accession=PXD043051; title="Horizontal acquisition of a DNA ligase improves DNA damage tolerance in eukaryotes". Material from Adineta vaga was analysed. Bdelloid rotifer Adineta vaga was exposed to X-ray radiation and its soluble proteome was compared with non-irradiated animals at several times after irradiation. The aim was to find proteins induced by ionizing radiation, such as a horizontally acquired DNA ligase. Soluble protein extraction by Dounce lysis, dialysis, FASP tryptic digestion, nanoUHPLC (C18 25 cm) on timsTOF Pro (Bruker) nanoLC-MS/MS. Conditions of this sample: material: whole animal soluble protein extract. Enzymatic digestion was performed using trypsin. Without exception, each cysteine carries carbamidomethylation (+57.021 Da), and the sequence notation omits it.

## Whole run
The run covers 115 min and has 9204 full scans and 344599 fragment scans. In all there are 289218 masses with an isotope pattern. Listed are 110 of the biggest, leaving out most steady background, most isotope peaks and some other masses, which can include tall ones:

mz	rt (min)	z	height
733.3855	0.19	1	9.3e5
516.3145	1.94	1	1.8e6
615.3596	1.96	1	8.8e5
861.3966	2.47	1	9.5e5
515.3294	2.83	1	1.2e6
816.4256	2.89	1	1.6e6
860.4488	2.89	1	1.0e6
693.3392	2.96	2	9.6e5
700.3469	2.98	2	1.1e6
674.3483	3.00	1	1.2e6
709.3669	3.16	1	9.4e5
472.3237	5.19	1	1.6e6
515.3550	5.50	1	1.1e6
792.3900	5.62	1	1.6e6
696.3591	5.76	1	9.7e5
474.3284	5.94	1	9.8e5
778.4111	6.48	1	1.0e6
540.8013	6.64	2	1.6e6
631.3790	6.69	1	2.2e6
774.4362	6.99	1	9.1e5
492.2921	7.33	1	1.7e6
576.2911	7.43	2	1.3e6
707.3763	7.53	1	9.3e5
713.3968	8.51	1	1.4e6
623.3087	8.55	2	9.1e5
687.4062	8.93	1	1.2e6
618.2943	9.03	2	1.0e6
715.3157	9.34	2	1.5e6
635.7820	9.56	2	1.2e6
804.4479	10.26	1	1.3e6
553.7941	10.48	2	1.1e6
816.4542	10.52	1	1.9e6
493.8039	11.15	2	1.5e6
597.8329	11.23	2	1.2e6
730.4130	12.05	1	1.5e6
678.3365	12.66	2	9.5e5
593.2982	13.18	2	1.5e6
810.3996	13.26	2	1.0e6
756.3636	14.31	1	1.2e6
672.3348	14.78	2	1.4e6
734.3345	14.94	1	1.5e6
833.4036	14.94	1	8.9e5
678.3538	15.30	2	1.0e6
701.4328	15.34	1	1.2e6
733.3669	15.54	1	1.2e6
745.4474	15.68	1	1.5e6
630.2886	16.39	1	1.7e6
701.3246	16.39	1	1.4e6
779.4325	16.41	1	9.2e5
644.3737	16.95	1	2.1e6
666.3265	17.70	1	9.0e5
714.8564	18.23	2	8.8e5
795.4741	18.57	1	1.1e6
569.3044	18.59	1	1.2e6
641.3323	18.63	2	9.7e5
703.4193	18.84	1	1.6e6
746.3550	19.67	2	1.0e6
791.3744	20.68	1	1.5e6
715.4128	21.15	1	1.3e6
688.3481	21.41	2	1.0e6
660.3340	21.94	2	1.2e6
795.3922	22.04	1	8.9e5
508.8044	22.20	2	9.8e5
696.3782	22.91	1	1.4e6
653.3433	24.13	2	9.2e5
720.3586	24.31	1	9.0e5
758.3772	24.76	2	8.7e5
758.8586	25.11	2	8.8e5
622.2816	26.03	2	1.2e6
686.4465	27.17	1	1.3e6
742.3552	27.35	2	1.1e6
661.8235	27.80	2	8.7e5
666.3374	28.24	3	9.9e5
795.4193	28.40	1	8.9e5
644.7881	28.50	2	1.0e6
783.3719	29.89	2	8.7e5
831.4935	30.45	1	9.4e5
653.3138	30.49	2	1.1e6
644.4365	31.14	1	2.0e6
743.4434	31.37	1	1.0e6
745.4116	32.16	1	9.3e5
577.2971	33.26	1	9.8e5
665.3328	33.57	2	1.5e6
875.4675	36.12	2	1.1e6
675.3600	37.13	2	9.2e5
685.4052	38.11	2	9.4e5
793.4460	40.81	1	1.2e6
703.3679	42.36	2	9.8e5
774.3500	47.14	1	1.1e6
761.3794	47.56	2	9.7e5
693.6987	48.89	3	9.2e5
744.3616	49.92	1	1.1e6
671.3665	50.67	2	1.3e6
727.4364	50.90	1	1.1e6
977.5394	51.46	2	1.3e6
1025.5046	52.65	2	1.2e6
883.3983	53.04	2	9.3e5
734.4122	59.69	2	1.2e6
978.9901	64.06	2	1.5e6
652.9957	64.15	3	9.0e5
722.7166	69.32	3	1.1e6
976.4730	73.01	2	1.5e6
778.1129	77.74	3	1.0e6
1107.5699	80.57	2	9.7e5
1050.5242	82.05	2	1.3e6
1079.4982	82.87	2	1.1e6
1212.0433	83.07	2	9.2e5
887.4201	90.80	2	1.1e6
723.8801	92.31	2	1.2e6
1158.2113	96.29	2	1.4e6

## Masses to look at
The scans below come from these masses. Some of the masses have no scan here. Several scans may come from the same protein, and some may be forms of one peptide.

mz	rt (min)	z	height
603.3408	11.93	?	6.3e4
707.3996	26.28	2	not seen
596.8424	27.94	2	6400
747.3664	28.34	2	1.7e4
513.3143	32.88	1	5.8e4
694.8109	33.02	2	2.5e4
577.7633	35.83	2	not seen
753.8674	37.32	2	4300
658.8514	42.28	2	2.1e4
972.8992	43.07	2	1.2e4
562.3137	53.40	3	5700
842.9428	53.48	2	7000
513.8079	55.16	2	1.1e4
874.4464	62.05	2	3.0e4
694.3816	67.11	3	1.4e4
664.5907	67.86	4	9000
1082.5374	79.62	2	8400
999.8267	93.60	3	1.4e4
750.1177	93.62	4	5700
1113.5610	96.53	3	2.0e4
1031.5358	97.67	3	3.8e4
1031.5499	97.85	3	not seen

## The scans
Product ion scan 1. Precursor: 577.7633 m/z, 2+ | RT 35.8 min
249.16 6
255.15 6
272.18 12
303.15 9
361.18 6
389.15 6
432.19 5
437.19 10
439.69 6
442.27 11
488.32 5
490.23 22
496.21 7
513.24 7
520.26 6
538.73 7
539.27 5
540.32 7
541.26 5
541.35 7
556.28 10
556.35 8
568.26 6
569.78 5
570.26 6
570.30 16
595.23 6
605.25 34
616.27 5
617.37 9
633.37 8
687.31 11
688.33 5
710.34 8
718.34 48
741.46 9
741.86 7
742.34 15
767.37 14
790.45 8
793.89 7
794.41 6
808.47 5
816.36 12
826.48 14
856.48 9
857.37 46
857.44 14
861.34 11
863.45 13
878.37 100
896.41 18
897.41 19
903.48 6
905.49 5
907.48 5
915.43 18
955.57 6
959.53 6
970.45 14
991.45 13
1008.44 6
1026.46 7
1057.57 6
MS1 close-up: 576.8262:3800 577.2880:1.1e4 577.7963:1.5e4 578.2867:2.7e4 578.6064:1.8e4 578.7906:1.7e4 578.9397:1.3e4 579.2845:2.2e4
Annotated peaks:
361.18,y3 +ADR
490.23,y4 +E
605.25,y5 +D
718.34,y6 +L
878.37,y7 +C
439.69,y7(2+)
991.45,y8 +L
437.19,b3 +YLC
861.34,y7-NH3
249.16,a2
389.15,internal CLD
Proposed peptide: YLCLDEADR
Assignment confidence: 99%
Protein: a variant or close relative of RNA helicase (EDS130_LOCUS16869, A0A814JTB2, Adineta ricciae)

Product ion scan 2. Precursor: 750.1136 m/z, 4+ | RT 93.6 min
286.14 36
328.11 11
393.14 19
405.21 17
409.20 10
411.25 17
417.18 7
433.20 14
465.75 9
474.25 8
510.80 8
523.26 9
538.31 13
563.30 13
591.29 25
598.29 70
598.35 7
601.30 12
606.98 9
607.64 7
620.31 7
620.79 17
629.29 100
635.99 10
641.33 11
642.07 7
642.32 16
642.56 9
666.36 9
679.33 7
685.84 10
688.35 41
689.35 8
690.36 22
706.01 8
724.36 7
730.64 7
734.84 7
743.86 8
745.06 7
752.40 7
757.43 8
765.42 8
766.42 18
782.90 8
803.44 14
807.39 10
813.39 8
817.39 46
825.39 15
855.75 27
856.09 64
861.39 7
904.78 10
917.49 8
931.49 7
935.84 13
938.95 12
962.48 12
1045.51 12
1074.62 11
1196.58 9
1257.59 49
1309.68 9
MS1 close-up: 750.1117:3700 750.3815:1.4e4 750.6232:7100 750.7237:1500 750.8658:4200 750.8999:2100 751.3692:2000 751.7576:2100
Annotated peaks:
411.25,y3 +VHR
688.35,y5 +NY
817.39,y6 +E
409.20,y6(2+)
465.75,y7(2+) +I
1045.51,y8 +D
523.26,y8(2+)
1257.59,y10 +PD
629.29,y10(2+)
685.84,y11(2+) +L
855.75,y21(3+)
904.78,y22(3+) +F
286.14,b3 +GLD
433.20,b4 +F
620.79,y10-NH3(2+)
734.84,y12-NH3(2+)
405.21,a4
393.14,internal NYD
591.29,internal PDIQH
690.36,internal PDIQHV
856.09,y21(3+) 13C
Proposed peptide: GLDFPDIQHVINYDLPDDIENYVHR
Assignment confidence: 90%
Protein: a variant or close relative of RNA helicase (EDS130_LOCUS16869, A0A814JTB2, Adineta ricciae)

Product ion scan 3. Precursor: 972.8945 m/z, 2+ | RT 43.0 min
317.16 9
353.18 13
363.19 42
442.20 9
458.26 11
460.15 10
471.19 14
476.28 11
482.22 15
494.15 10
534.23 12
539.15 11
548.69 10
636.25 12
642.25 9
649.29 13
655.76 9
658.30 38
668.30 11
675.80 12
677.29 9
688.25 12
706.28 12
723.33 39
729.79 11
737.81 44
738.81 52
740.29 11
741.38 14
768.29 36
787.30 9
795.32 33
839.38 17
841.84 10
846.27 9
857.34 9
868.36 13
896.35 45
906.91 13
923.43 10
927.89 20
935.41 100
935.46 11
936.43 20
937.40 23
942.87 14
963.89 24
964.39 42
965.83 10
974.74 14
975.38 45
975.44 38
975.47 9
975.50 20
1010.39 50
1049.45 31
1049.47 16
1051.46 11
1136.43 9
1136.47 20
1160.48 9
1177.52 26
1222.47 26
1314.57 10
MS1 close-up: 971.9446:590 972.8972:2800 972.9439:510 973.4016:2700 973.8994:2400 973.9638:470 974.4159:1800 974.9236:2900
Annotated peaks: none made
Proposed peptide: none found

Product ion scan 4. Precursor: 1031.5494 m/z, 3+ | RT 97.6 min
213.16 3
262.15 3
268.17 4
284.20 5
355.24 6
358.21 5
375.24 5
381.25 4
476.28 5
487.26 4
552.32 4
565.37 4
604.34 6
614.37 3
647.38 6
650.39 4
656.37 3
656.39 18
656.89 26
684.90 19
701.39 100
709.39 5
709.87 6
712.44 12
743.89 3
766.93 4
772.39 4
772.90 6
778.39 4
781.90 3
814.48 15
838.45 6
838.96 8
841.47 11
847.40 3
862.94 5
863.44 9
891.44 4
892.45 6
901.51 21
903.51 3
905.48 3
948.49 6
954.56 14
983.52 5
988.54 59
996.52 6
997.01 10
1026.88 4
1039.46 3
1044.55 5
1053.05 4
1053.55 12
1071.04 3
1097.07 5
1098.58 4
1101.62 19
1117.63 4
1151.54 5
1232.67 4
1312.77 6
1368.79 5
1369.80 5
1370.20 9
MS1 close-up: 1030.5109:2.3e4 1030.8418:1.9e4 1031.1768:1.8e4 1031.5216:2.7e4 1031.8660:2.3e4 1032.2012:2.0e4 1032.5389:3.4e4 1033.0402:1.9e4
Annotated peaks:
262.15,y2 +SR
375.24,y3 +L
476.28,y4 +T
604.34,y5 +Q
701.39,y6 +P
814.48,y7 +L
901.51,y8 +S
988.54,y9 +S
1101.62,y10 +I
656.39,y12(2+) +PI
1368.79,y13 +G
684.90,y13(2+)
838.45,y16(2+) +SGY
213.16,b2 +LV
284.20,b3 +A
355.24,b4 +A
565.37,b6 +PL
712.44,b7 +F
841.47,b8 +E
954.56,b9 +L
1117.63,b10 +Y
1232.67,b11 +D
358.21,y3-NH3
647.38,y12-H2O(2+)
268.17,internal GPI
381.25,internal GPII
656.89,y12(2+) 13C
1369.80,y13 13C
Proposed peptide: LVAAPLFELYDNASGYGPIISSLPQTLSR
Assignment confidence: 99%
Protein: Cleavage and polyadenylation specificity factor subunit 5 (EDS130_LOCUS11585, A0A814C848, Adineta ricciae)

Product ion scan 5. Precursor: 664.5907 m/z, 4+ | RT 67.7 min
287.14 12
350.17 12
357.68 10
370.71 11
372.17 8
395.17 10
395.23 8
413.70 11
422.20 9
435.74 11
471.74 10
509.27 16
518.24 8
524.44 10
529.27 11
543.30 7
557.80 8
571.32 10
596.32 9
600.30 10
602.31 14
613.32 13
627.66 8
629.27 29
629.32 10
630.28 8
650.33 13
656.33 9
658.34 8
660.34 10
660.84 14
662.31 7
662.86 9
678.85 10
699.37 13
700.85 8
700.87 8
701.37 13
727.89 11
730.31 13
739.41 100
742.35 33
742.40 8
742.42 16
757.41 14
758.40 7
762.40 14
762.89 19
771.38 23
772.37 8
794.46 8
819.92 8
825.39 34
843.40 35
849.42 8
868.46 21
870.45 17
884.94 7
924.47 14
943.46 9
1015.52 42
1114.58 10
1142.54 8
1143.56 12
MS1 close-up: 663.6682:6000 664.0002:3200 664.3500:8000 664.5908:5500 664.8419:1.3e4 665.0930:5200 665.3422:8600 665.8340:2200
Annotated peaks:
1015.52,y9
1114.58,y10 +V
557.80,y10(2+)
650.33,y12(2+) +NA
700.87,y13(2+) +T
757.41,y14(2+) +I
372.17,b3 +AYH
629.27,b5 +EQ
742.35,b6 +L
843.40,b7 +T
422.20,b7(2+)
471.74,b8(2+) +V
1142.54,b10 +AE
678.85,b12(2+) +IT
771.38,b14(2+) +NA
870.45,b16(2+) +VV
825.39,b7-H2O
924.47,b8-H2O
660.34,precursor-NH3(4+)
287.14,internal TNA
395.17,internal HEQ
701.37,y13(2+) 13C
Proposed peptide: AYHEQLTVAEITNAVVEPANQMVK
Assignment confidence: 40%
Alternatives: anything else - 60%

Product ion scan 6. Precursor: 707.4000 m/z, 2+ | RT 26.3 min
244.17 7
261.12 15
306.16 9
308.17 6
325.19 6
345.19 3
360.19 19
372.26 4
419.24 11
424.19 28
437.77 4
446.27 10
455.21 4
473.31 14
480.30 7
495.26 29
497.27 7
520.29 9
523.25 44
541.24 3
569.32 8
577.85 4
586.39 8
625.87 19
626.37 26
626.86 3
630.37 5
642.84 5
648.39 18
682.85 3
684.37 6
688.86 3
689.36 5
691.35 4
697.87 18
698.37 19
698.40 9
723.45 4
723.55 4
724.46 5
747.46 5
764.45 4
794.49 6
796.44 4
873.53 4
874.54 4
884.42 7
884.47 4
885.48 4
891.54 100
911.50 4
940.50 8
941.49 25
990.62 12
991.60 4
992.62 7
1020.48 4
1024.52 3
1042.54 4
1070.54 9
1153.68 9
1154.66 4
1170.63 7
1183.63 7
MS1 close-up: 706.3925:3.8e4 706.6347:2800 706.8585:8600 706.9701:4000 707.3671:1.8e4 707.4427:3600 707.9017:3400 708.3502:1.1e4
Annotated peaks:
244.17,y2 +PK
372.26,y3 +K
473.31,y4 +T
586.39,y5 +I
723.45,y6 +H
794.49,y7 +A
891.54,y8 +P
446.27,y8(2+)
990.62,y9 +V
1153.68,y10 +Y
625.87,y11(2+) +P
261.12,b2 +YP
424.19,b3 +Y
523.25,b4 +V
691.35,b6 +PA
941.49,b8 +HI
1042.54,b9 +T
1170.63,b10 +K
873.53,y8-H2O
437.77,y8-NH3(2+)
1024.52,b9-H2O
495.26,a4
698.40,precursor-H2O(2+)
306.16,internal PAH
360.19,internal PYV
419.24,internal PAHI
480.30,internal HITK
520.29,internal PAHIT
648.39,internal PAHITK
626.37,y11(2+) 13C
874.54,y8-H2O 13C
Proposed peptide: YPYVPAHITKPK
Assignment confidence: 99%
Protein: Cleavage and polyadenylation specificity factor subunit 5 (EDS130_LOCUS11585, A0A814C848, Adineta ricciae)

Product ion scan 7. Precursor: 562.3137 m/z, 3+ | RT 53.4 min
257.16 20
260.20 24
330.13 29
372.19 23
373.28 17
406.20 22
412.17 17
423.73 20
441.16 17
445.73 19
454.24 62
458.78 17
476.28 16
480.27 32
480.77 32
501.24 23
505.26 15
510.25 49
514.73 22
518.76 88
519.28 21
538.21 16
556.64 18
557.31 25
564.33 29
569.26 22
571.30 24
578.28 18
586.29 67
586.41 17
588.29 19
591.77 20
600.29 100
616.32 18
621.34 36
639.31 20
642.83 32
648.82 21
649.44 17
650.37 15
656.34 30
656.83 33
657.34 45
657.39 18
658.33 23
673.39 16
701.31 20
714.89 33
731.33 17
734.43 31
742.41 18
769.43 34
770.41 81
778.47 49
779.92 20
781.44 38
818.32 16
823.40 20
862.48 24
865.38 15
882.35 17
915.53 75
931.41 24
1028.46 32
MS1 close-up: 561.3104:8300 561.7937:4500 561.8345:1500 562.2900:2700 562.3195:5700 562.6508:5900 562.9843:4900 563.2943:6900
Annotated peaks:
260.20,y2 +LK
373.28,y3 +L
649.44,y5 +YL
778.47,y6 +E
915.53,y7 +H
657.39,y11(2+)
714.89,y12(2+) +D
257.16,b2 +KQ
372.19,b3 +D
586.29,b5 +VD
770.41,b7 +AI
454.24,b8(2+) +H
518.76,b9(2+) +E
600.29,b10(2+) +Y
656.83,b11(2+) +L
569.26,b5-NH3
639.31,b6-H2O
445.73,b8-NH3(2+)
510.25,b9-NH3(2+)
591.77,b10-NH3(2+)
742.41,a7
556.64,precursor-NH3(3+)
330.13,internal DVD
519.28,internal EYLL
657.34,b11(2+) 13C
Proposed peptide: KQDVDAIHEYLLLK
Assignment confidence: 99%
Protein: RNA helicase (EDS130_LOCUS16869, A0A814JTB2, Adineta ricciae)

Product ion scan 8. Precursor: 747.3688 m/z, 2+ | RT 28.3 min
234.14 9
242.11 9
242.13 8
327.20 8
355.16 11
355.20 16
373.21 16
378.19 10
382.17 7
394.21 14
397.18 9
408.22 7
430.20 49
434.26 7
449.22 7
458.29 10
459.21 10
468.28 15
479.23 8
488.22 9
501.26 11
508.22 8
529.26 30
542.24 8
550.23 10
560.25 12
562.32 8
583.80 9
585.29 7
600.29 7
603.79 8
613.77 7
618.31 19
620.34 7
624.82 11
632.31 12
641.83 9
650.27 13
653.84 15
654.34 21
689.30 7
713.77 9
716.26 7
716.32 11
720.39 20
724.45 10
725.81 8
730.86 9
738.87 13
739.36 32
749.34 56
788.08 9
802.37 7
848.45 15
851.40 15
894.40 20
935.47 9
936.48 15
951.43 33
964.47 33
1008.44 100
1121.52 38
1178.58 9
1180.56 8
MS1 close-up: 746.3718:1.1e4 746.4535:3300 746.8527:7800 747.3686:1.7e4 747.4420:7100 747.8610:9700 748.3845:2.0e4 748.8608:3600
Annotated peaks:
234.14,y2 +SK
851.40,y8
964.47,y9 +L
1178.58,y11 +DV
653.84,y12(2+) +K
430.20,b4
529.26,b5 +V
802.37,b7 +LC
479.23,b9-NH3(2+)
Proposed peptide: GEKDVLCATDVASK as its M+1 isotope
Assignment confidence: 99%
Protein: RNA helicase (EDS130_LOCUS16869, A0A814JTB2, Adineta ricciae)

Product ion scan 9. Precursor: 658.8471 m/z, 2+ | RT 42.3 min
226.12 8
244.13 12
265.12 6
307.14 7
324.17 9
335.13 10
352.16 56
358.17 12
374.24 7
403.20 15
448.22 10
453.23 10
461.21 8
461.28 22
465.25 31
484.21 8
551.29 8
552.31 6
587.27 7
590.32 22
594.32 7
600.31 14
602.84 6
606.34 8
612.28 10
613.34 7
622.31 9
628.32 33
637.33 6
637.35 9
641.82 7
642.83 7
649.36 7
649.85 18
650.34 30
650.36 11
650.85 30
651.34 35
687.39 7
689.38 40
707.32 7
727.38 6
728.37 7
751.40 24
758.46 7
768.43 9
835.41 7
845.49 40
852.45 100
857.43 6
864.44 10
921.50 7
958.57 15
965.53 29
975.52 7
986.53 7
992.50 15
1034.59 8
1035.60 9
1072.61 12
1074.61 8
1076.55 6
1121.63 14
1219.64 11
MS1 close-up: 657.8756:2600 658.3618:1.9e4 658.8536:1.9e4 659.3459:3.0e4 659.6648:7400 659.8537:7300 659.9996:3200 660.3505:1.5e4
Annotated peaks:
590.32,y5
689.38,y6 +V
852.45,y7 +Y
965.53,y8 +L
352.16,b3 +FGF
465.25,b4 +L
628.32,b5 +Y
727.38,b6 +V
835.41,y7-NH3
324.17,a3
600.31,a5
649.85,precursor-H2O(2+)
650.34,precursor-NH3(2+)
Proposed peptide: FGFLYVSNELK
Assignment confidence: 70%
Alternatives: anything else - 30%
Protein: Uncharacterized protein (EDS130_LOCUS42908, A0A815TUV3, Adineta ricciae), if the peptide is right
Apparently also in the isolation window: DKNISVNGLLSR/2 at m/z 658.37, with b2 244.13, b3 358.17, y8 845.49, y9 958.57, y10 1072.61

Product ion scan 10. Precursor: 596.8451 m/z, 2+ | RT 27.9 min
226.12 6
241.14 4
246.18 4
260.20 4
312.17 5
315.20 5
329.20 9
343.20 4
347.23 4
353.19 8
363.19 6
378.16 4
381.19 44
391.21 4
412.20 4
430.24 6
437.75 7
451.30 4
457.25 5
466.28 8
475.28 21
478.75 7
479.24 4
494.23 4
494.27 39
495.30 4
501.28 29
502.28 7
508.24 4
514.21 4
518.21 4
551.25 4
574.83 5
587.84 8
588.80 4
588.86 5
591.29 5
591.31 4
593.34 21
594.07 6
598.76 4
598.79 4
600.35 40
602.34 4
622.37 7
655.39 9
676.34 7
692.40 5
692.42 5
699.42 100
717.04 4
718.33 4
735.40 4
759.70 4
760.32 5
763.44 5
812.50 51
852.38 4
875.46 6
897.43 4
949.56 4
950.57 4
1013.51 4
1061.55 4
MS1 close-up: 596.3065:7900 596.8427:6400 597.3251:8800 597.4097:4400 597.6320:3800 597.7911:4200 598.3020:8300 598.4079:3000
Annotated peaks:
329.20,y3 +PGR
430.24,y4 +T
501.28,y5 +A
600.35,y6 +V
699.42,y7 +V
812.50,y8 +I
949.56,y9 +H
475.28,y9(2+)
381.19,b4
494.27,b5 +I
593.34,b6 +V
692.40,b7 +V
763.44,b8 +A
312.17,y3-NH3
466.28,y9-H2O(2+)
226.12,b3-H2O
353.19,a4
587.84,precursor-H2O(2+)
950.57,y9 13C
Proposed peptide: SGVHIVVATPGR
Assignment confidence: 99%
Protein: RNA helicase (EDS130_LOCUS16869, A0A814JTB2, Adineta ricciae)

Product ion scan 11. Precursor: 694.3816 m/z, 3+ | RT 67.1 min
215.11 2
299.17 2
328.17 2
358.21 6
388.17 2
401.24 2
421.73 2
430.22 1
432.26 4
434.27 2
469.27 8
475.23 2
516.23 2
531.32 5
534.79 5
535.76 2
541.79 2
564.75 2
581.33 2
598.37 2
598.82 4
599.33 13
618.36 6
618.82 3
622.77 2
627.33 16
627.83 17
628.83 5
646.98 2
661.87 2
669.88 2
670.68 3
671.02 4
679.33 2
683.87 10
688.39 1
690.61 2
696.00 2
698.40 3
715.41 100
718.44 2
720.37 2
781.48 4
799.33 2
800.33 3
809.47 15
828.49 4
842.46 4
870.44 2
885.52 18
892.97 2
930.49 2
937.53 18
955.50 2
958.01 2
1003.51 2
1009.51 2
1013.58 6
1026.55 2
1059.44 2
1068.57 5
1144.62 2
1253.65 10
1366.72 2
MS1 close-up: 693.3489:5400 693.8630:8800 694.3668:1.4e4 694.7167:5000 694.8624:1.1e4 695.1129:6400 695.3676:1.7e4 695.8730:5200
Annotated peaks:
432.26,y4
531.32,y5 +V
618.36,y6 +S
715.41,y7 +P
358.21,y7(2+)
828.49,y8 +I
885.52,y9 +G
1013.58,y10 +Q
1144.62,y11 +M
401.24,b3 +IMR
599.33,b5 +PT
809.47,b7 +PI
937.53,b8 +Q
469.27,b8(2+)
1068.57,b9 +M
534.79,b9(2+)
598.82,b10(2+) +Q
1253.65,b11 +G
627.33,b11(2+)
1366.72,b12 +I
683.87,b12(2+)
627.83,y12-H2O(2+)
581.33,b5-H2O
618.82,b11-NH3(2+)
781.48,a7
299.17,internal QGI
388.17,internal QMQ
430.22,internal MQGI
Proposed peptide: IMRPTPIQMQGIPSVLSGR
Assignment confidence: 99%
Protein: RNA helicase (EDS130_LOCUS16869, A0A814JTB2, Adineta ricciae)

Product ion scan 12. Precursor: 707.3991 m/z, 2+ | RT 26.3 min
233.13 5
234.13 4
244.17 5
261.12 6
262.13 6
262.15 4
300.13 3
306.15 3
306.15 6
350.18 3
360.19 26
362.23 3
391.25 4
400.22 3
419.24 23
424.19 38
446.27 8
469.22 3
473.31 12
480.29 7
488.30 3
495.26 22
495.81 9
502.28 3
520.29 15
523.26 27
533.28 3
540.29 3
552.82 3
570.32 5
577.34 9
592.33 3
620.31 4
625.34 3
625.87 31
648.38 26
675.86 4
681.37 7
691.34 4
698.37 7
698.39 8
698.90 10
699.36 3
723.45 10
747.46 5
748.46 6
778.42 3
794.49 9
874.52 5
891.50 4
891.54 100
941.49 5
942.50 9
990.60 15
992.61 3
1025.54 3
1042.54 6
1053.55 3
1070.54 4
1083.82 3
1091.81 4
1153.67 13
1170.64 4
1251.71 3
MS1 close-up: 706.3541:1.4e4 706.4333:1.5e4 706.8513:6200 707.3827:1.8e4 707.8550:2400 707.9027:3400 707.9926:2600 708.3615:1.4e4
The same precursor as scan 6 and at about the same time. Recurring here: scan 6's y4, y6, y7, y8, y8(2+), y9, y10 and y11(2+).
Annotated peaks:
244.17,y2 +PK
473.31,y4 +TK
723.45,y6 +HI
362.23,y6(2+)
794.49,y7 +A
891.54,y8 +P
446.27,y8(2+)
990.60,y9 +V
495.81,y9(2+)
1153.67,y10 +Y
577.34,y10(2+)
625.87,y11(2+) +P
261.12,b2 +YP
424.19,b3 +Y
523.26,b4 +V
620.31,b5 +P
691.34,b6 +A
941.49,b8 +HI
1042.54,b9 +T
1170.64,b10 +K
874.52,y8-NH3
625.34,b11-H2O(2+)
233.13,a2
495.26,a4
698.39,precursor-H2O(2+)
698.90,precursor-NH3(2+)
306.15,internal PAH
360.19,internal PYV
419.24,internal PAHI
480.29,internal HITK
520.29,internal PAHIT
648.38,internal PAHITK
Proposed peptide: YPYVPAHITKPK
Assignment confidence: 99%
Protein: Cleavage and polyadenylation specificity factor subunit 5 (EDS130_LOCUS11585, A0A814C848, Adineta ricciae)

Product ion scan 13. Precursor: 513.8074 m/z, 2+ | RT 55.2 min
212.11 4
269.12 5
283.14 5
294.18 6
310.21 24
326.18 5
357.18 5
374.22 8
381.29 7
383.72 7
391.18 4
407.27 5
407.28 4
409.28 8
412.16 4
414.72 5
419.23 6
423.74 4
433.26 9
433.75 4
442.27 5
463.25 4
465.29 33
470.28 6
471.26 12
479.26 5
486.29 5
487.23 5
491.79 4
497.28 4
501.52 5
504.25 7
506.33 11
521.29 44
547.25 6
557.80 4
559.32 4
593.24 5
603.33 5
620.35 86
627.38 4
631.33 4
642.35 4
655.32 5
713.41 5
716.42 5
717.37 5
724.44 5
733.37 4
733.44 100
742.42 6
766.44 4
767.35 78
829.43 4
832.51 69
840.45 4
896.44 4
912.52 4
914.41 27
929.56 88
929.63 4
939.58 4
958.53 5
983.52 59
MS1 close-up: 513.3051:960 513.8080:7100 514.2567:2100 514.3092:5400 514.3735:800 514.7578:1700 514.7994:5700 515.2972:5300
Annotated peaks:
374.22,y3 +AQR
521.29,y4 +F
620.35,y5 +V
733.44,y6 +L
832.51,y7 +V
929.56,y8 +P
465.29,y8(2+)
294.18,b3 +PPV
407.27,b4 +L
506.33,b5 +V
724.44,b7 +FA
504.25,y4-NH3
603.33,y5-NH3
716.42,y6-NH3
912.52,y8-NH3
310.21,internal PVL
409.28,internal PVLV
Proposed peptide: PPVLVFAQR
Assignment confidence: 99%
Protein: RNA helicase (EDS130_LOCUS16869, A0A814JTB2, Adineta ricciae)

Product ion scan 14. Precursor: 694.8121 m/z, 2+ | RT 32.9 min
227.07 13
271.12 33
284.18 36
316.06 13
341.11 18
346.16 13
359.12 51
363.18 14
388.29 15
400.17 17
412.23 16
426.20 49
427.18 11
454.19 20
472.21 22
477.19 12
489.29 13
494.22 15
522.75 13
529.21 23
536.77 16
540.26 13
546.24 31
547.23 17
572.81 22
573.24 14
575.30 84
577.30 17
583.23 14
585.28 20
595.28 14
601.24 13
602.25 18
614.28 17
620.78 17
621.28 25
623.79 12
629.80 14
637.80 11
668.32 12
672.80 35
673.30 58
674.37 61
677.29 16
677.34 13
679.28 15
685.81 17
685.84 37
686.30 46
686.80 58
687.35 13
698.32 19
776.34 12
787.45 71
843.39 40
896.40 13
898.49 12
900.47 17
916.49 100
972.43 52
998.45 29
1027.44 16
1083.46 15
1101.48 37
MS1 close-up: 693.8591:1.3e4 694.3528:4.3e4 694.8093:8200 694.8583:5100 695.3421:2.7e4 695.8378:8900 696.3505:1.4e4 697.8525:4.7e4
Annotated peaks:
363.18,y3 +GMR
494.22,y4 +M
595.28,y5 +T
843.39,y7 +FT
972.43,y8 +E
1101.48,y9 +E
546.24,b4
1083.46,b9
346.16,y3-NH3
477.19,y4-NH3
679.28,y6-NH3
620.78,y10-NH3(2+)
271.12,b2-NH3
400.17,b3-NH3
529.21,b4-NH3
776.34,b6-H2O
685.81,precursor-H2O(2+)
686.30,precursor-NH3(2+)
621.28,y10-NH3(2+) 13C
686.80,precursor-NH3(2+) 13C
Proposed peptide: MREEFTTMGMR
Assignment confidence: 99%
Protein: Cleavage and polyadenylation specificity factor subunit 5 (EDS130_LOCUS11585, A0A814C848, Adineta ricciae)

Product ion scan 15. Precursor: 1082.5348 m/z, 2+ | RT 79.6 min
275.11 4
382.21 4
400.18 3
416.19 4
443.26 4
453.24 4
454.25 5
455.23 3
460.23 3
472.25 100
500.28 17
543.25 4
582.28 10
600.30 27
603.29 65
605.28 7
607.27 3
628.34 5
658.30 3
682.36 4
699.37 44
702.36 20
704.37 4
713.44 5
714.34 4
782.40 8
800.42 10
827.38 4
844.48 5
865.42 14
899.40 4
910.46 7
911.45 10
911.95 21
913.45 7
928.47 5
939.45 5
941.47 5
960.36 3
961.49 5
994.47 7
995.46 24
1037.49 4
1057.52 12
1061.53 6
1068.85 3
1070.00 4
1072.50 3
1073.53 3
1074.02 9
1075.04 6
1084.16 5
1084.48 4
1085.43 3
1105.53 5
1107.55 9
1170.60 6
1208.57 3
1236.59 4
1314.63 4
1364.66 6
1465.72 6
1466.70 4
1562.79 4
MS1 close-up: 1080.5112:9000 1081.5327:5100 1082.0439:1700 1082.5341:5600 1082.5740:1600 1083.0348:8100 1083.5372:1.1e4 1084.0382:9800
Annotated peaks:
500.28,y4
702.36,y6 +AM
865.42,y7 +Y
994.47,y8 +E
1107.55,y9 +I
1236.59,y10 +E
1364.66,y11 +Q
1465.72,y12 +T
600.30,b7
699.37,b8 +V
800.42,b9 +T
928.47,b10 +Q
1057.52,b11 +E
1170.60,b12 +I
453.24,b6-H2O
582.28,b7-H2O
782.40,b9-H2O
910.46,b10-H2O
911.45,b10-NH3
1073.53,precursor-H2O(2+)
1074.02,precursor-NH3(2+)
Proposed peptide: AGAASLEVTQEIEYAMPE(me)AR(me)
Assignment confidence: 40%
Alternatives: anything else - 60%
Protein: a variant or close relative of RNA helicase (EDS130_LOCUS16869, A0A814JTB2, Adineta ricciae), if the peptide is right

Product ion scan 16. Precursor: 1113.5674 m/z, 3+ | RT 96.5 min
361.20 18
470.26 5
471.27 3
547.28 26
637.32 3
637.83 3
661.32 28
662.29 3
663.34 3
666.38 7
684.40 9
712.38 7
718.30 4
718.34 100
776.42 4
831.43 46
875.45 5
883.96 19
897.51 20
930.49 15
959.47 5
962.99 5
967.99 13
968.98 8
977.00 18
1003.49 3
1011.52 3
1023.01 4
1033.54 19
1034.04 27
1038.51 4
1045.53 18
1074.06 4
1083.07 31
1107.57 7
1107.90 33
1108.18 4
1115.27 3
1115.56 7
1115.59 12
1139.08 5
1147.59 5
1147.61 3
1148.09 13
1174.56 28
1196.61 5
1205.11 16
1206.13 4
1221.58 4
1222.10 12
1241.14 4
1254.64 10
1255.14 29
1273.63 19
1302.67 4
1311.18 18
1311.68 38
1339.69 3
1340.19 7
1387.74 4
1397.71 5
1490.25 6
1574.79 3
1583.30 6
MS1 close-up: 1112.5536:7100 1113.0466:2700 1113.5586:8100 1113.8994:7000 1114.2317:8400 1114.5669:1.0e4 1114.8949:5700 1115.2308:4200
Annotated peaks:
361.20,y2 +WR
547.28,y3 +W
661.32,y4 +N
718.34,y5 +G
831.43,y6 +I
930.49,y7 +V
1045.53,y8 +D
1174.56,y9 +E
1273.63,y10 +V
637.32,y10(2+)
1115.56,y18(2+)
1221.58,y20(2+) +PD
470.26,b4
684.40,b6 +TL
897.51,b8 +GR
1196.61,b11 +PDS
712.38,b13(2+) +VQ
776.42,b14(2+) +Q
883.96,b16(2+) +NT
977.00,b17(2+) +W
1033.54,b18(2+) +L
1083.07,b19(2+) +V
1147.59,b20(2+) +E
1205.11,b21(2+) +D
1254.64,b22(2+) +V
1311.18,b23(2+) +I
1339.69,b24(2+) +G
666.38,b6-H2O
875.45,b16-NH3(2+)
967.99,b17-H2O(2+)
1074.06,b19-H2O(2+)
1139.08,b20-NH3(2+)
1302.67,b23-NH3(2+)
1107.57,precursor-H2O(3+)
1107.90,precursor-NH3(3+)
1034.04,b18(2+) 13C
1148.09,b20(2+) 13C
1311.68,b23(2+) 13C
1340.19,b24(2+) 13C
Proposed peptide: LLNETLGRPDSVQQNTWLVEDVIGNWWR
Assignment confidence: 99%
Protein: Cleavage and polyadenylation specificity factor subunit 5 (EDS130_LOCUS11585, A0A814C848, Adineta ricciae)

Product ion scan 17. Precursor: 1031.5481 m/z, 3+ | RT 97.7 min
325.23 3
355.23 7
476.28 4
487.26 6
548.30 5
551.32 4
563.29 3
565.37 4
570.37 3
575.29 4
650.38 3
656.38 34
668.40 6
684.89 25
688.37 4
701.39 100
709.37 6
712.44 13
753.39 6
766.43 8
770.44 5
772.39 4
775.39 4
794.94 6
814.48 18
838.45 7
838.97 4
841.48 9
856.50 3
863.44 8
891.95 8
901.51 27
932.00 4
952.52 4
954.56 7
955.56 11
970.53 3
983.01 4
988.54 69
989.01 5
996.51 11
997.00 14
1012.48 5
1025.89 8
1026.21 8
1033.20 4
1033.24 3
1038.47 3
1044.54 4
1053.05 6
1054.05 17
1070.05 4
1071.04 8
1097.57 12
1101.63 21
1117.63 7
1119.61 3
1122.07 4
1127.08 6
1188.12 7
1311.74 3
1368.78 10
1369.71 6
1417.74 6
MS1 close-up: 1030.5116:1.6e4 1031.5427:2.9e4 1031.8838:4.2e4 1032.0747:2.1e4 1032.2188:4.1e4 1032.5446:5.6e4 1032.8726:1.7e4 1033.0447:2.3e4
The same precursor as scan 4 and at about the same time. Shared peaks include scan 4's y7, y8, y9, y10, y12(2+), y13, y13(2+) and y16(2+).
Annotated peaks:
476.28,y4
701.39,y6 +PQ
814.48,y7 +L
901.51,y8 +S
988.54,y9 +S
1101.63,y10 +I
551.32,y10(2+)
1311.74,y12 +PI
656.38,y12(2+)
1368.78,y13 +G
684.89,y13(2+)
766.43,y14(2+) +Y
794.94,y15(2+) +G
838.45,y16(2+) +S
1070.05,y20(2+)
1369.71,y25(2+)
355.23,b4
565.37,b6 +PL
712.44,b7 +F
841.48,b8 +E
954.56,b9 +L
1117.63,b10 +Y
1417.74,b13 +DNA
970.53,y9-H2O
1025.89,precursor-NH3(3+)
Proposed peptide: LVAAPLFELYDNASGYGPIISSLPQTLSR
Assignment confidence: 99%
Protein: Cleavage and polyadenylation specificity factor subunit 5 (EDS130_LOCUS11585, A0A814C848, Adineta ricciae)

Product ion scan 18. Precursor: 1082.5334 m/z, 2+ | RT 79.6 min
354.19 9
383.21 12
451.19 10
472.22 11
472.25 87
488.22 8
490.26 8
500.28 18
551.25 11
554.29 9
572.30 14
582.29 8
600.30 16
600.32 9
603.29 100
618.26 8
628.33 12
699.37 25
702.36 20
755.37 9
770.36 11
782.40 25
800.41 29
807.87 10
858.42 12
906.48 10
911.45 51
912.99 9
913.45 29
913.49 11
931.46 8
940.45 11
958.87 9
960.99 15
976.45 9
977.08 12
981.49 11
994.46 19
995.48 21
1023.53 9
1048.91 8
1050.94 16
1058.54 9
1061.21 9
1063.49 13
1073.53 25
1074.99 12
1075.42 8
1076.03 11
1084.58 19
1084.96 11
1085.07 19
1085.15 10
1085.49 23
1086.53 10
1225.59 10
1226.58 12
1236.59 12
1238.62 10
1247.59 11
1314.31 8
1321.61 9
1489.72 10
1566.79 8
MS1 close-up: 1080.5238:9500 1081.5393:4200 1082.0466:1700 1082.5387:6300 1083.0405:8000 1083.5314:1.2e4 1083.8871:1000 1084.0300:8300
Annotated peaks:
500.28,y4
702.36,y6 +AM
994.46,y8 +EY
1236.59,y10 +EI
600.30,b7
699.37,b8 +V
800.41,b9 +T
976.45,y8-H2O
582.29,b7-H2O
782.40,b9-H2O
911.45,b10-NH3
572.30,a7
1073.53,precursor-H2O(2+)
Proposed peptide: AGAASLEVTQEIEYAMPE(me)AR(me)
Assignment confidence: 35%
Alternatives: anything else - 65%
Protein: a variant or close relative of RNA helicase (EDS130_LOCUS16869, A0A814JTB2, Adineta ricciae), if the peptide is right

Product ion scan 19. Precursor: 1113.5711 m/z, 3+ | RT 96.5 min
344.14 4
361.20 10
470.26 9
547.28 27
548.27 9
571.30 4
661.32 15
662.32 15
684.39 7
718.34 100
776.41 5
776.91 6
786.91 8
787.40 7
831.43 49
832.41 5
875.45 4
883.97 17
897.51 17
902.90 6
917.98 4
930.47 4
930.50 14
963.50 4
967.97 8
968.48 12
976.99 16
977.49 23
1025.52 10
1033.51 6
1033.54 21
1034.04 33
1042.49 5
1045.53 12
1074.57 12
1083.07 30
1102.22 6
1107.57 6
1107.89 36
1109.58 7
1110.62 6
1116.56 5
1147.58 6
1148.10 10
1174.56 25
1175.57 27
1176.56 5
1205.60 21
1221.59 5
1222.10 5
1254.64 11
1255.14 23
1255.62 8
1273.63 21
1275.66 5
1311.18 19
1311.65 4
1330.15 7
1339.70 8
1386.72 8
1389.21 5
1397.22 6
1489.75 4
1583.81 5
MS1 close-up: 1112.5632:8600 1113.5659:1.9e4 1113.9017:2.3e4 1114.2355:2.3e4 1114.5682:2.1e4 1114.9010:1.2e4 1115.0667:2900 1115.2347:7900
The same precursor as scan 16 and at about the same time. The peaks in common include scan 16's y4, y5, y6, y7, y8, y9, y10 and y20(2+).
Annotated peaks:
361.20,y2 +WR
547.28,y3 +W
661.32,y4 +N
718.34,y5 +G
831.43,y6 +I
930.50,y7 +V
1045.53,y8 +D
1174.56,y9 +E
1273.63,y10 +V
1386.72,y11 +L
786.91,y12(2+) +W
1221.59,y20(2+)
470.26,b4
571.30,b5 +T
684.39,b6 +L
897.51,b8 +GR
1109.58,b10 +PD
776.41,b14(2+)
883.97,b16(2+) +NT
976.99,b17(2+) +W
1033.54,b18(2+) +L
1083.07,b19(2+) +V
1147.58,b20(2+) +E
1254.64,b22(2+) +DV
1311.18,b23(2+) +I
1339.70,b24(2+) +G
1489.75,b26(2+) +NW
1255.62,y10-H2O
875.45,b16-NH3(2+)
967.97,b17-H2O(2+)
968.48,b17-NH3(2+)
1074.57,b19-NH3(2+)
1107.57,precursor-H2O(3+)
1107.89,precursor-NH3(3+)
344.14,internal VED
776.91,b14(2+) 13C
977.49,b17(2+) 13C
1034.04,b18(2+) 13C
1175.57,y9 13C
1255.14,b22(2+) 13C
Proposed peptide: LLNETLGRPDSVQQNTWLVEDVIGNWWR
Assignment confidence: 99%
Protein: Cleavage and polyadenylation specificity factor subunit 5 (EDS130_LOCUS11585, A0A814C848, Adineta ricciae)

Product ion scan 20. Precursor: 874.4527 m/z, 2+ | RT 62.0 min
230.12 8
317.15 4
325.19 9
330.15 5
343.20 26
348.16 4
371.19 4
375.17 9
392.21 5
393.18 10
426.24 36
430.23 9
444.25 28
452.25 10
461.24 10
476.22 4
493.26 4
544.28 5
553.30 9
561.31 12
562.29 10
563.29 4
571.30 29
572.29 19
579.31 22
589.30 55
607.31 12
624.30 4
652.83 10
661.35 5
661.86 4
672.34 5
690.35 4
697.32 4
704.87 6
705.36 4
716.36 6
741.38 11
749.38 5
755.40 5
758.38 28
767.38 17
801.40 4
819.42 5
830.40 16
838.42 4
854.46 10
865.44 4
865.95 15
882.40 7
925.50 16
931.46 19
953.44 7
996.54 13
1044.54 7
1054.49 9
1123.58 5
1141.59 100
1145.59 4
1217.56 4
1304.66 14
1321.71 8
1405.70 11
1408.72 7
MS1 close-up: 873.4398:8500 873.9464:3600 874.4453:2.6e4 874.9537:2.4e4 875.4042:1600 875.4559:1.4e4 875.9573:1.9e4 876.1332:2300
Annotated peaks:
452.25,y4
553.30,y5 +T
716.36,y6 +Y
830.40,y7 +N
931.46,y8 +T
1044.54,y9 +L
1141.59,y10 +P
571.30,y10(2+)
1304.66,y11 +Y
652.83,y11(2+)
1405.70,y12 +T
767.38,y13(2+) +Q
343.20,b3 +TIQ
444.25,b4 +T
607.31,b5 +Y
1123.58,y10-H2O
562.29,y10-H2O(2+)
758.38,y13-H2O(2+)
325.19,b3-H2O
426.24,b4-H2O
589.30,b5-H2O
579.31,a5
865.44,precursor-H2O(2+)
375.17,internal QTY-H2O
393.18,internal QTY
690.35,internal PLTNYT
Proposed peptide: TIQTYPLTNYTFGTK
Assignment confidence: 99%
Protein: Cleavage and polyadenylation specificity factor subunit 5 (EDS130_LOCUS11585, A0A814C848, Adineta ricciae)

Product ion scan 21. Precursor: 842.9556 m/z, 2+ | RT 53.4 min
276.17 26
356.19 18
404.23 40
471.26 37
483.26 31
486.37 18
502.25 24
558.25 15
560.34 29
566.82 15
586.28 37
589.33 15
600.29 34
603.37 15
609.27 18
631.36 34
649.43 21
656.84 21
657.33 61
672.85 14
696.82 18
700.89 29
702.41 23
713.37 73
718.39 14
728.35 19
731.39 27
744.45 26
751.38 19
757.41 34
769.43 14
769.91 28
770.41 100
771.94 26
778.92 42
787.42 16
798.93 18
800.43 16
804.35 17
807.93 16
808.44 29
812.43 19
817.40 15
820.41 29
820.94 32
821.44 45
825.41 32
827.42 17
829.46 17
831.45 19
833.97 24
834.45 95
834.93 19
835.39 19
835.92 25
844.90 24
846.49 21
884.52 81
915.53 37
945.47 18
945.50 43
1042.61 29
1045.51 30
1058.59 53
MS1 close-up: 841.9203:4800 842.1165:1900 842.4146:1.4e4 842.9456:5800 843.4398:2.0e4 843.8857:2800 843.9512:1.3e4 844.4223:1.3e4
The same neutral mass as scan 7, at another charge and at about the same time. The peaks in common include that scan's b5, b7, b10(2+), b11(2+), y5 and y7.
Annotated peaks:
486.37,y4
649.43,y5 +Y
915.53,y7 +HE
778.92,y13(2+)
471.26,b4
586.28,b5 +D
657.33,b6 +A
770.41,b7 +I
600.29,b10(2+) +HEY
656.84,b11(2+) +L
713.37,b12(2+) +L
769.91,b13(2+) +L
833.97,precursor-H2O(2+)
834.45,precursor-NH3(2+)
Proposed peptide: KQDVDAIHEYLLLK
Assignment confidence: 90%
Protein: RNA helicase (EDS130_LOCUS16869, A0A814JTB2, Adineta ricciae)

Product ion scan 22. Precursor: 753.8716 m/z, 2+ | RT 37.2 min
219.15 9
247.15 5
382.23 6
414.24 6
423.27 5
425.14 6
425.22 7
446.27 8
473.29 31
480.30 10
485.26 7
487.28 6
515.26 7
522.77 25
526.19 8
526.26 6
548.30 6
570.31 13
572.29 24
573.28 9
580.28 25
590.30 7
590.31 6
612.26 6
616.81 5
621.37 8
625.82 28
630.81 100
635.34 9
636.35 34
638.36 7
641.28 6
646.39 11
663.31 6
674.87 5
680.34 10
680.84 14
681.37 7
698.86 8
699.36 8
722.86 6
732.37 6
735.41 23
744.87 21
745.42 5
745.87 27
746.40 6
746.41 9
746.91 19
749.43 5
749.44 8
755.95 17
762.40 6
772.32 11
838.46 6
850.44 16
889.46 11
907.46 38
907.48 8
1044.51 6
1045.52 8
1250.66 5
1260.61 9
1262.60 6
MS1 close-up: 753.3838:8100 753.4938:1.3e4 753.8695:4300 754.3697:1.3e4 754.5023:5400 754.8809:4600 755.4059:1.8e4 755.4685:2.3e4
Annotated peaks:
473.29,y4
636.35,y5 +Y
735.41,y6 +V
850.44,y7 +D
907.46,y8 +G
1044.51,y9 +H
522.77,y9(2+)
580.28,y10(2+) +D
1260.61,y11 +T
630.81,y11(2+)
680.34,y12(2+) +V
247.15,b2 +FV
772.32,b7
889.46,y8-H2O
219.15,a2
744.87,precursor-H2O(2+)
425.14,internal DHGD
680.84,y12(2+) 13C
Proposed peptide: FVTDHGDVYGLQR
Assignment confidence: 99%
Protein: TBC domain-containing protein kinase-like protein (EDS130_LOCUS22540, A0A814SS08, Adineta ricciae)

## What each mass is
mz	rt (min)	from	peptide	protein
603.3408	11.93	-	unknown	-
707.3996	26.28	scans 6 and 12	YPYVPAHITKPK	Cleavage and polyadenylation specificity factor subunit 5 (A0A814C848)
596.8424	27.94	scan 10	SGVHIVVATPGR	RNA helicase (A0A814JTB2)
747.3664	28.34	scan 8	GEKDVLCATDVASK as its M+1 isotope	RNA helicase (A0A814JTB2)
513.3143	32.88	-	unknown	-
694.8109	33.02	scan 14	MREEFTTMGMR	Cleavage and polyadenylation specificity factor subunit 5 (A0A814C848)
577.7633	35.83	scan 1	YLCLDEADR	a variant or close relative of RNA helicase (A0A814JTB2)
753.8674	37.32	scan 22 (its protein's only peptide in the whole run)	FVTDHGDVYGLQR	TBC domain-containing protein kinase-like protein (A0A814SS08) (rests on one peptide)
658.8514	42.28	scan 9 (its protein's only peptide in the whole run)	FGFLYVSNELK (uncertain)	Uncharacterized protein (A0A815TUV3), if the peptide is right (rests on one peptide)
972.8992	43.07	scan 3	unknown	-
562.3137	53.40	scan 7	KQDVDAIHEYLLLK	RNA helicase (A0A814JTB2)
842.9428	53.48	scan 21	KQDVDAIHEYLLLK	RNA helicase (A0A814JTB2)
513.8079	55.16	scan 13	PPVLVFAQR	RNA helicase (A0A814JTB2)
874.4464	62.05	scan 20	TIQTYPLTNYTFGTK	Cleavage and polyadenylation specificity factor subunit 5 (A0A814C848)
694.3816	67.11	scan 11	IMRPTPIQMQGIPSVLSGR	RNA helicase (A0A814JTB2)
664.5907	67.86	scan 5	AYHEQLTVAEITNAVVEPANQMVK (only a guess)	-
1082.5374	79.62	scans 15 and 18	AGAASLEVTQEIEYAMPE(me)AR(me) (only a guess)	a variant or close relative of RNA helicase (A0A814JTB2), if the peptide is right
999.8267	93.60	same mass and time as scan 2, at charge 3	GLDFPDIQHVINYDLPDDIENYVHR	a variant or close relative of RNA helicase (A0A814JTB2)
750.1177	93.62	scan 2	GLDFPDIQHVINYDLPDDIENYVHR	a variant or close relative of RNA helicase (A0A814JTB2)
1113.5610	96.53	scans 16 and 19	LLNETLGRPDSVQQNTWLVEDVIGNWWR	Cleavage and polyadenylation specificity factor subunit 5 (A0A814C848)
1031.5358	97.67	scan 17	LVAAPLFELYDNASGYGPIISSLPQTLSR	Cleavage and polyadenylation specificity factor subunit 5 (A0A814C848)
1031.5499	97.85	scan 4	LVAAPLFELYDNASGYGPIISSLPQTLSR	Cleavage and polyadenylation specificity factor subunit 5 (A0A814C848)

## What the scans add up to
- Scans 1, 2, 7, 8, 10, 11, 13 and 21: 7 peptides of RNA helicase (EDS130_LOCUS16869, A0A814JTB2, Adineta ricciae) or of its close relatives. Scans 15 and 18 may belong here too.
- Scans 4, 6, 12, 14, 16, 17, 19 and 20: 5 peptides of Cleavage and polyadenylation specificity factor subunit 5 (EDS130_LOCUS11585, A0A814C848, Adineta ricciae). These scans cover residues 91-105, 122-132, 179-206, 214-225 and 249-277 of its 283 residues.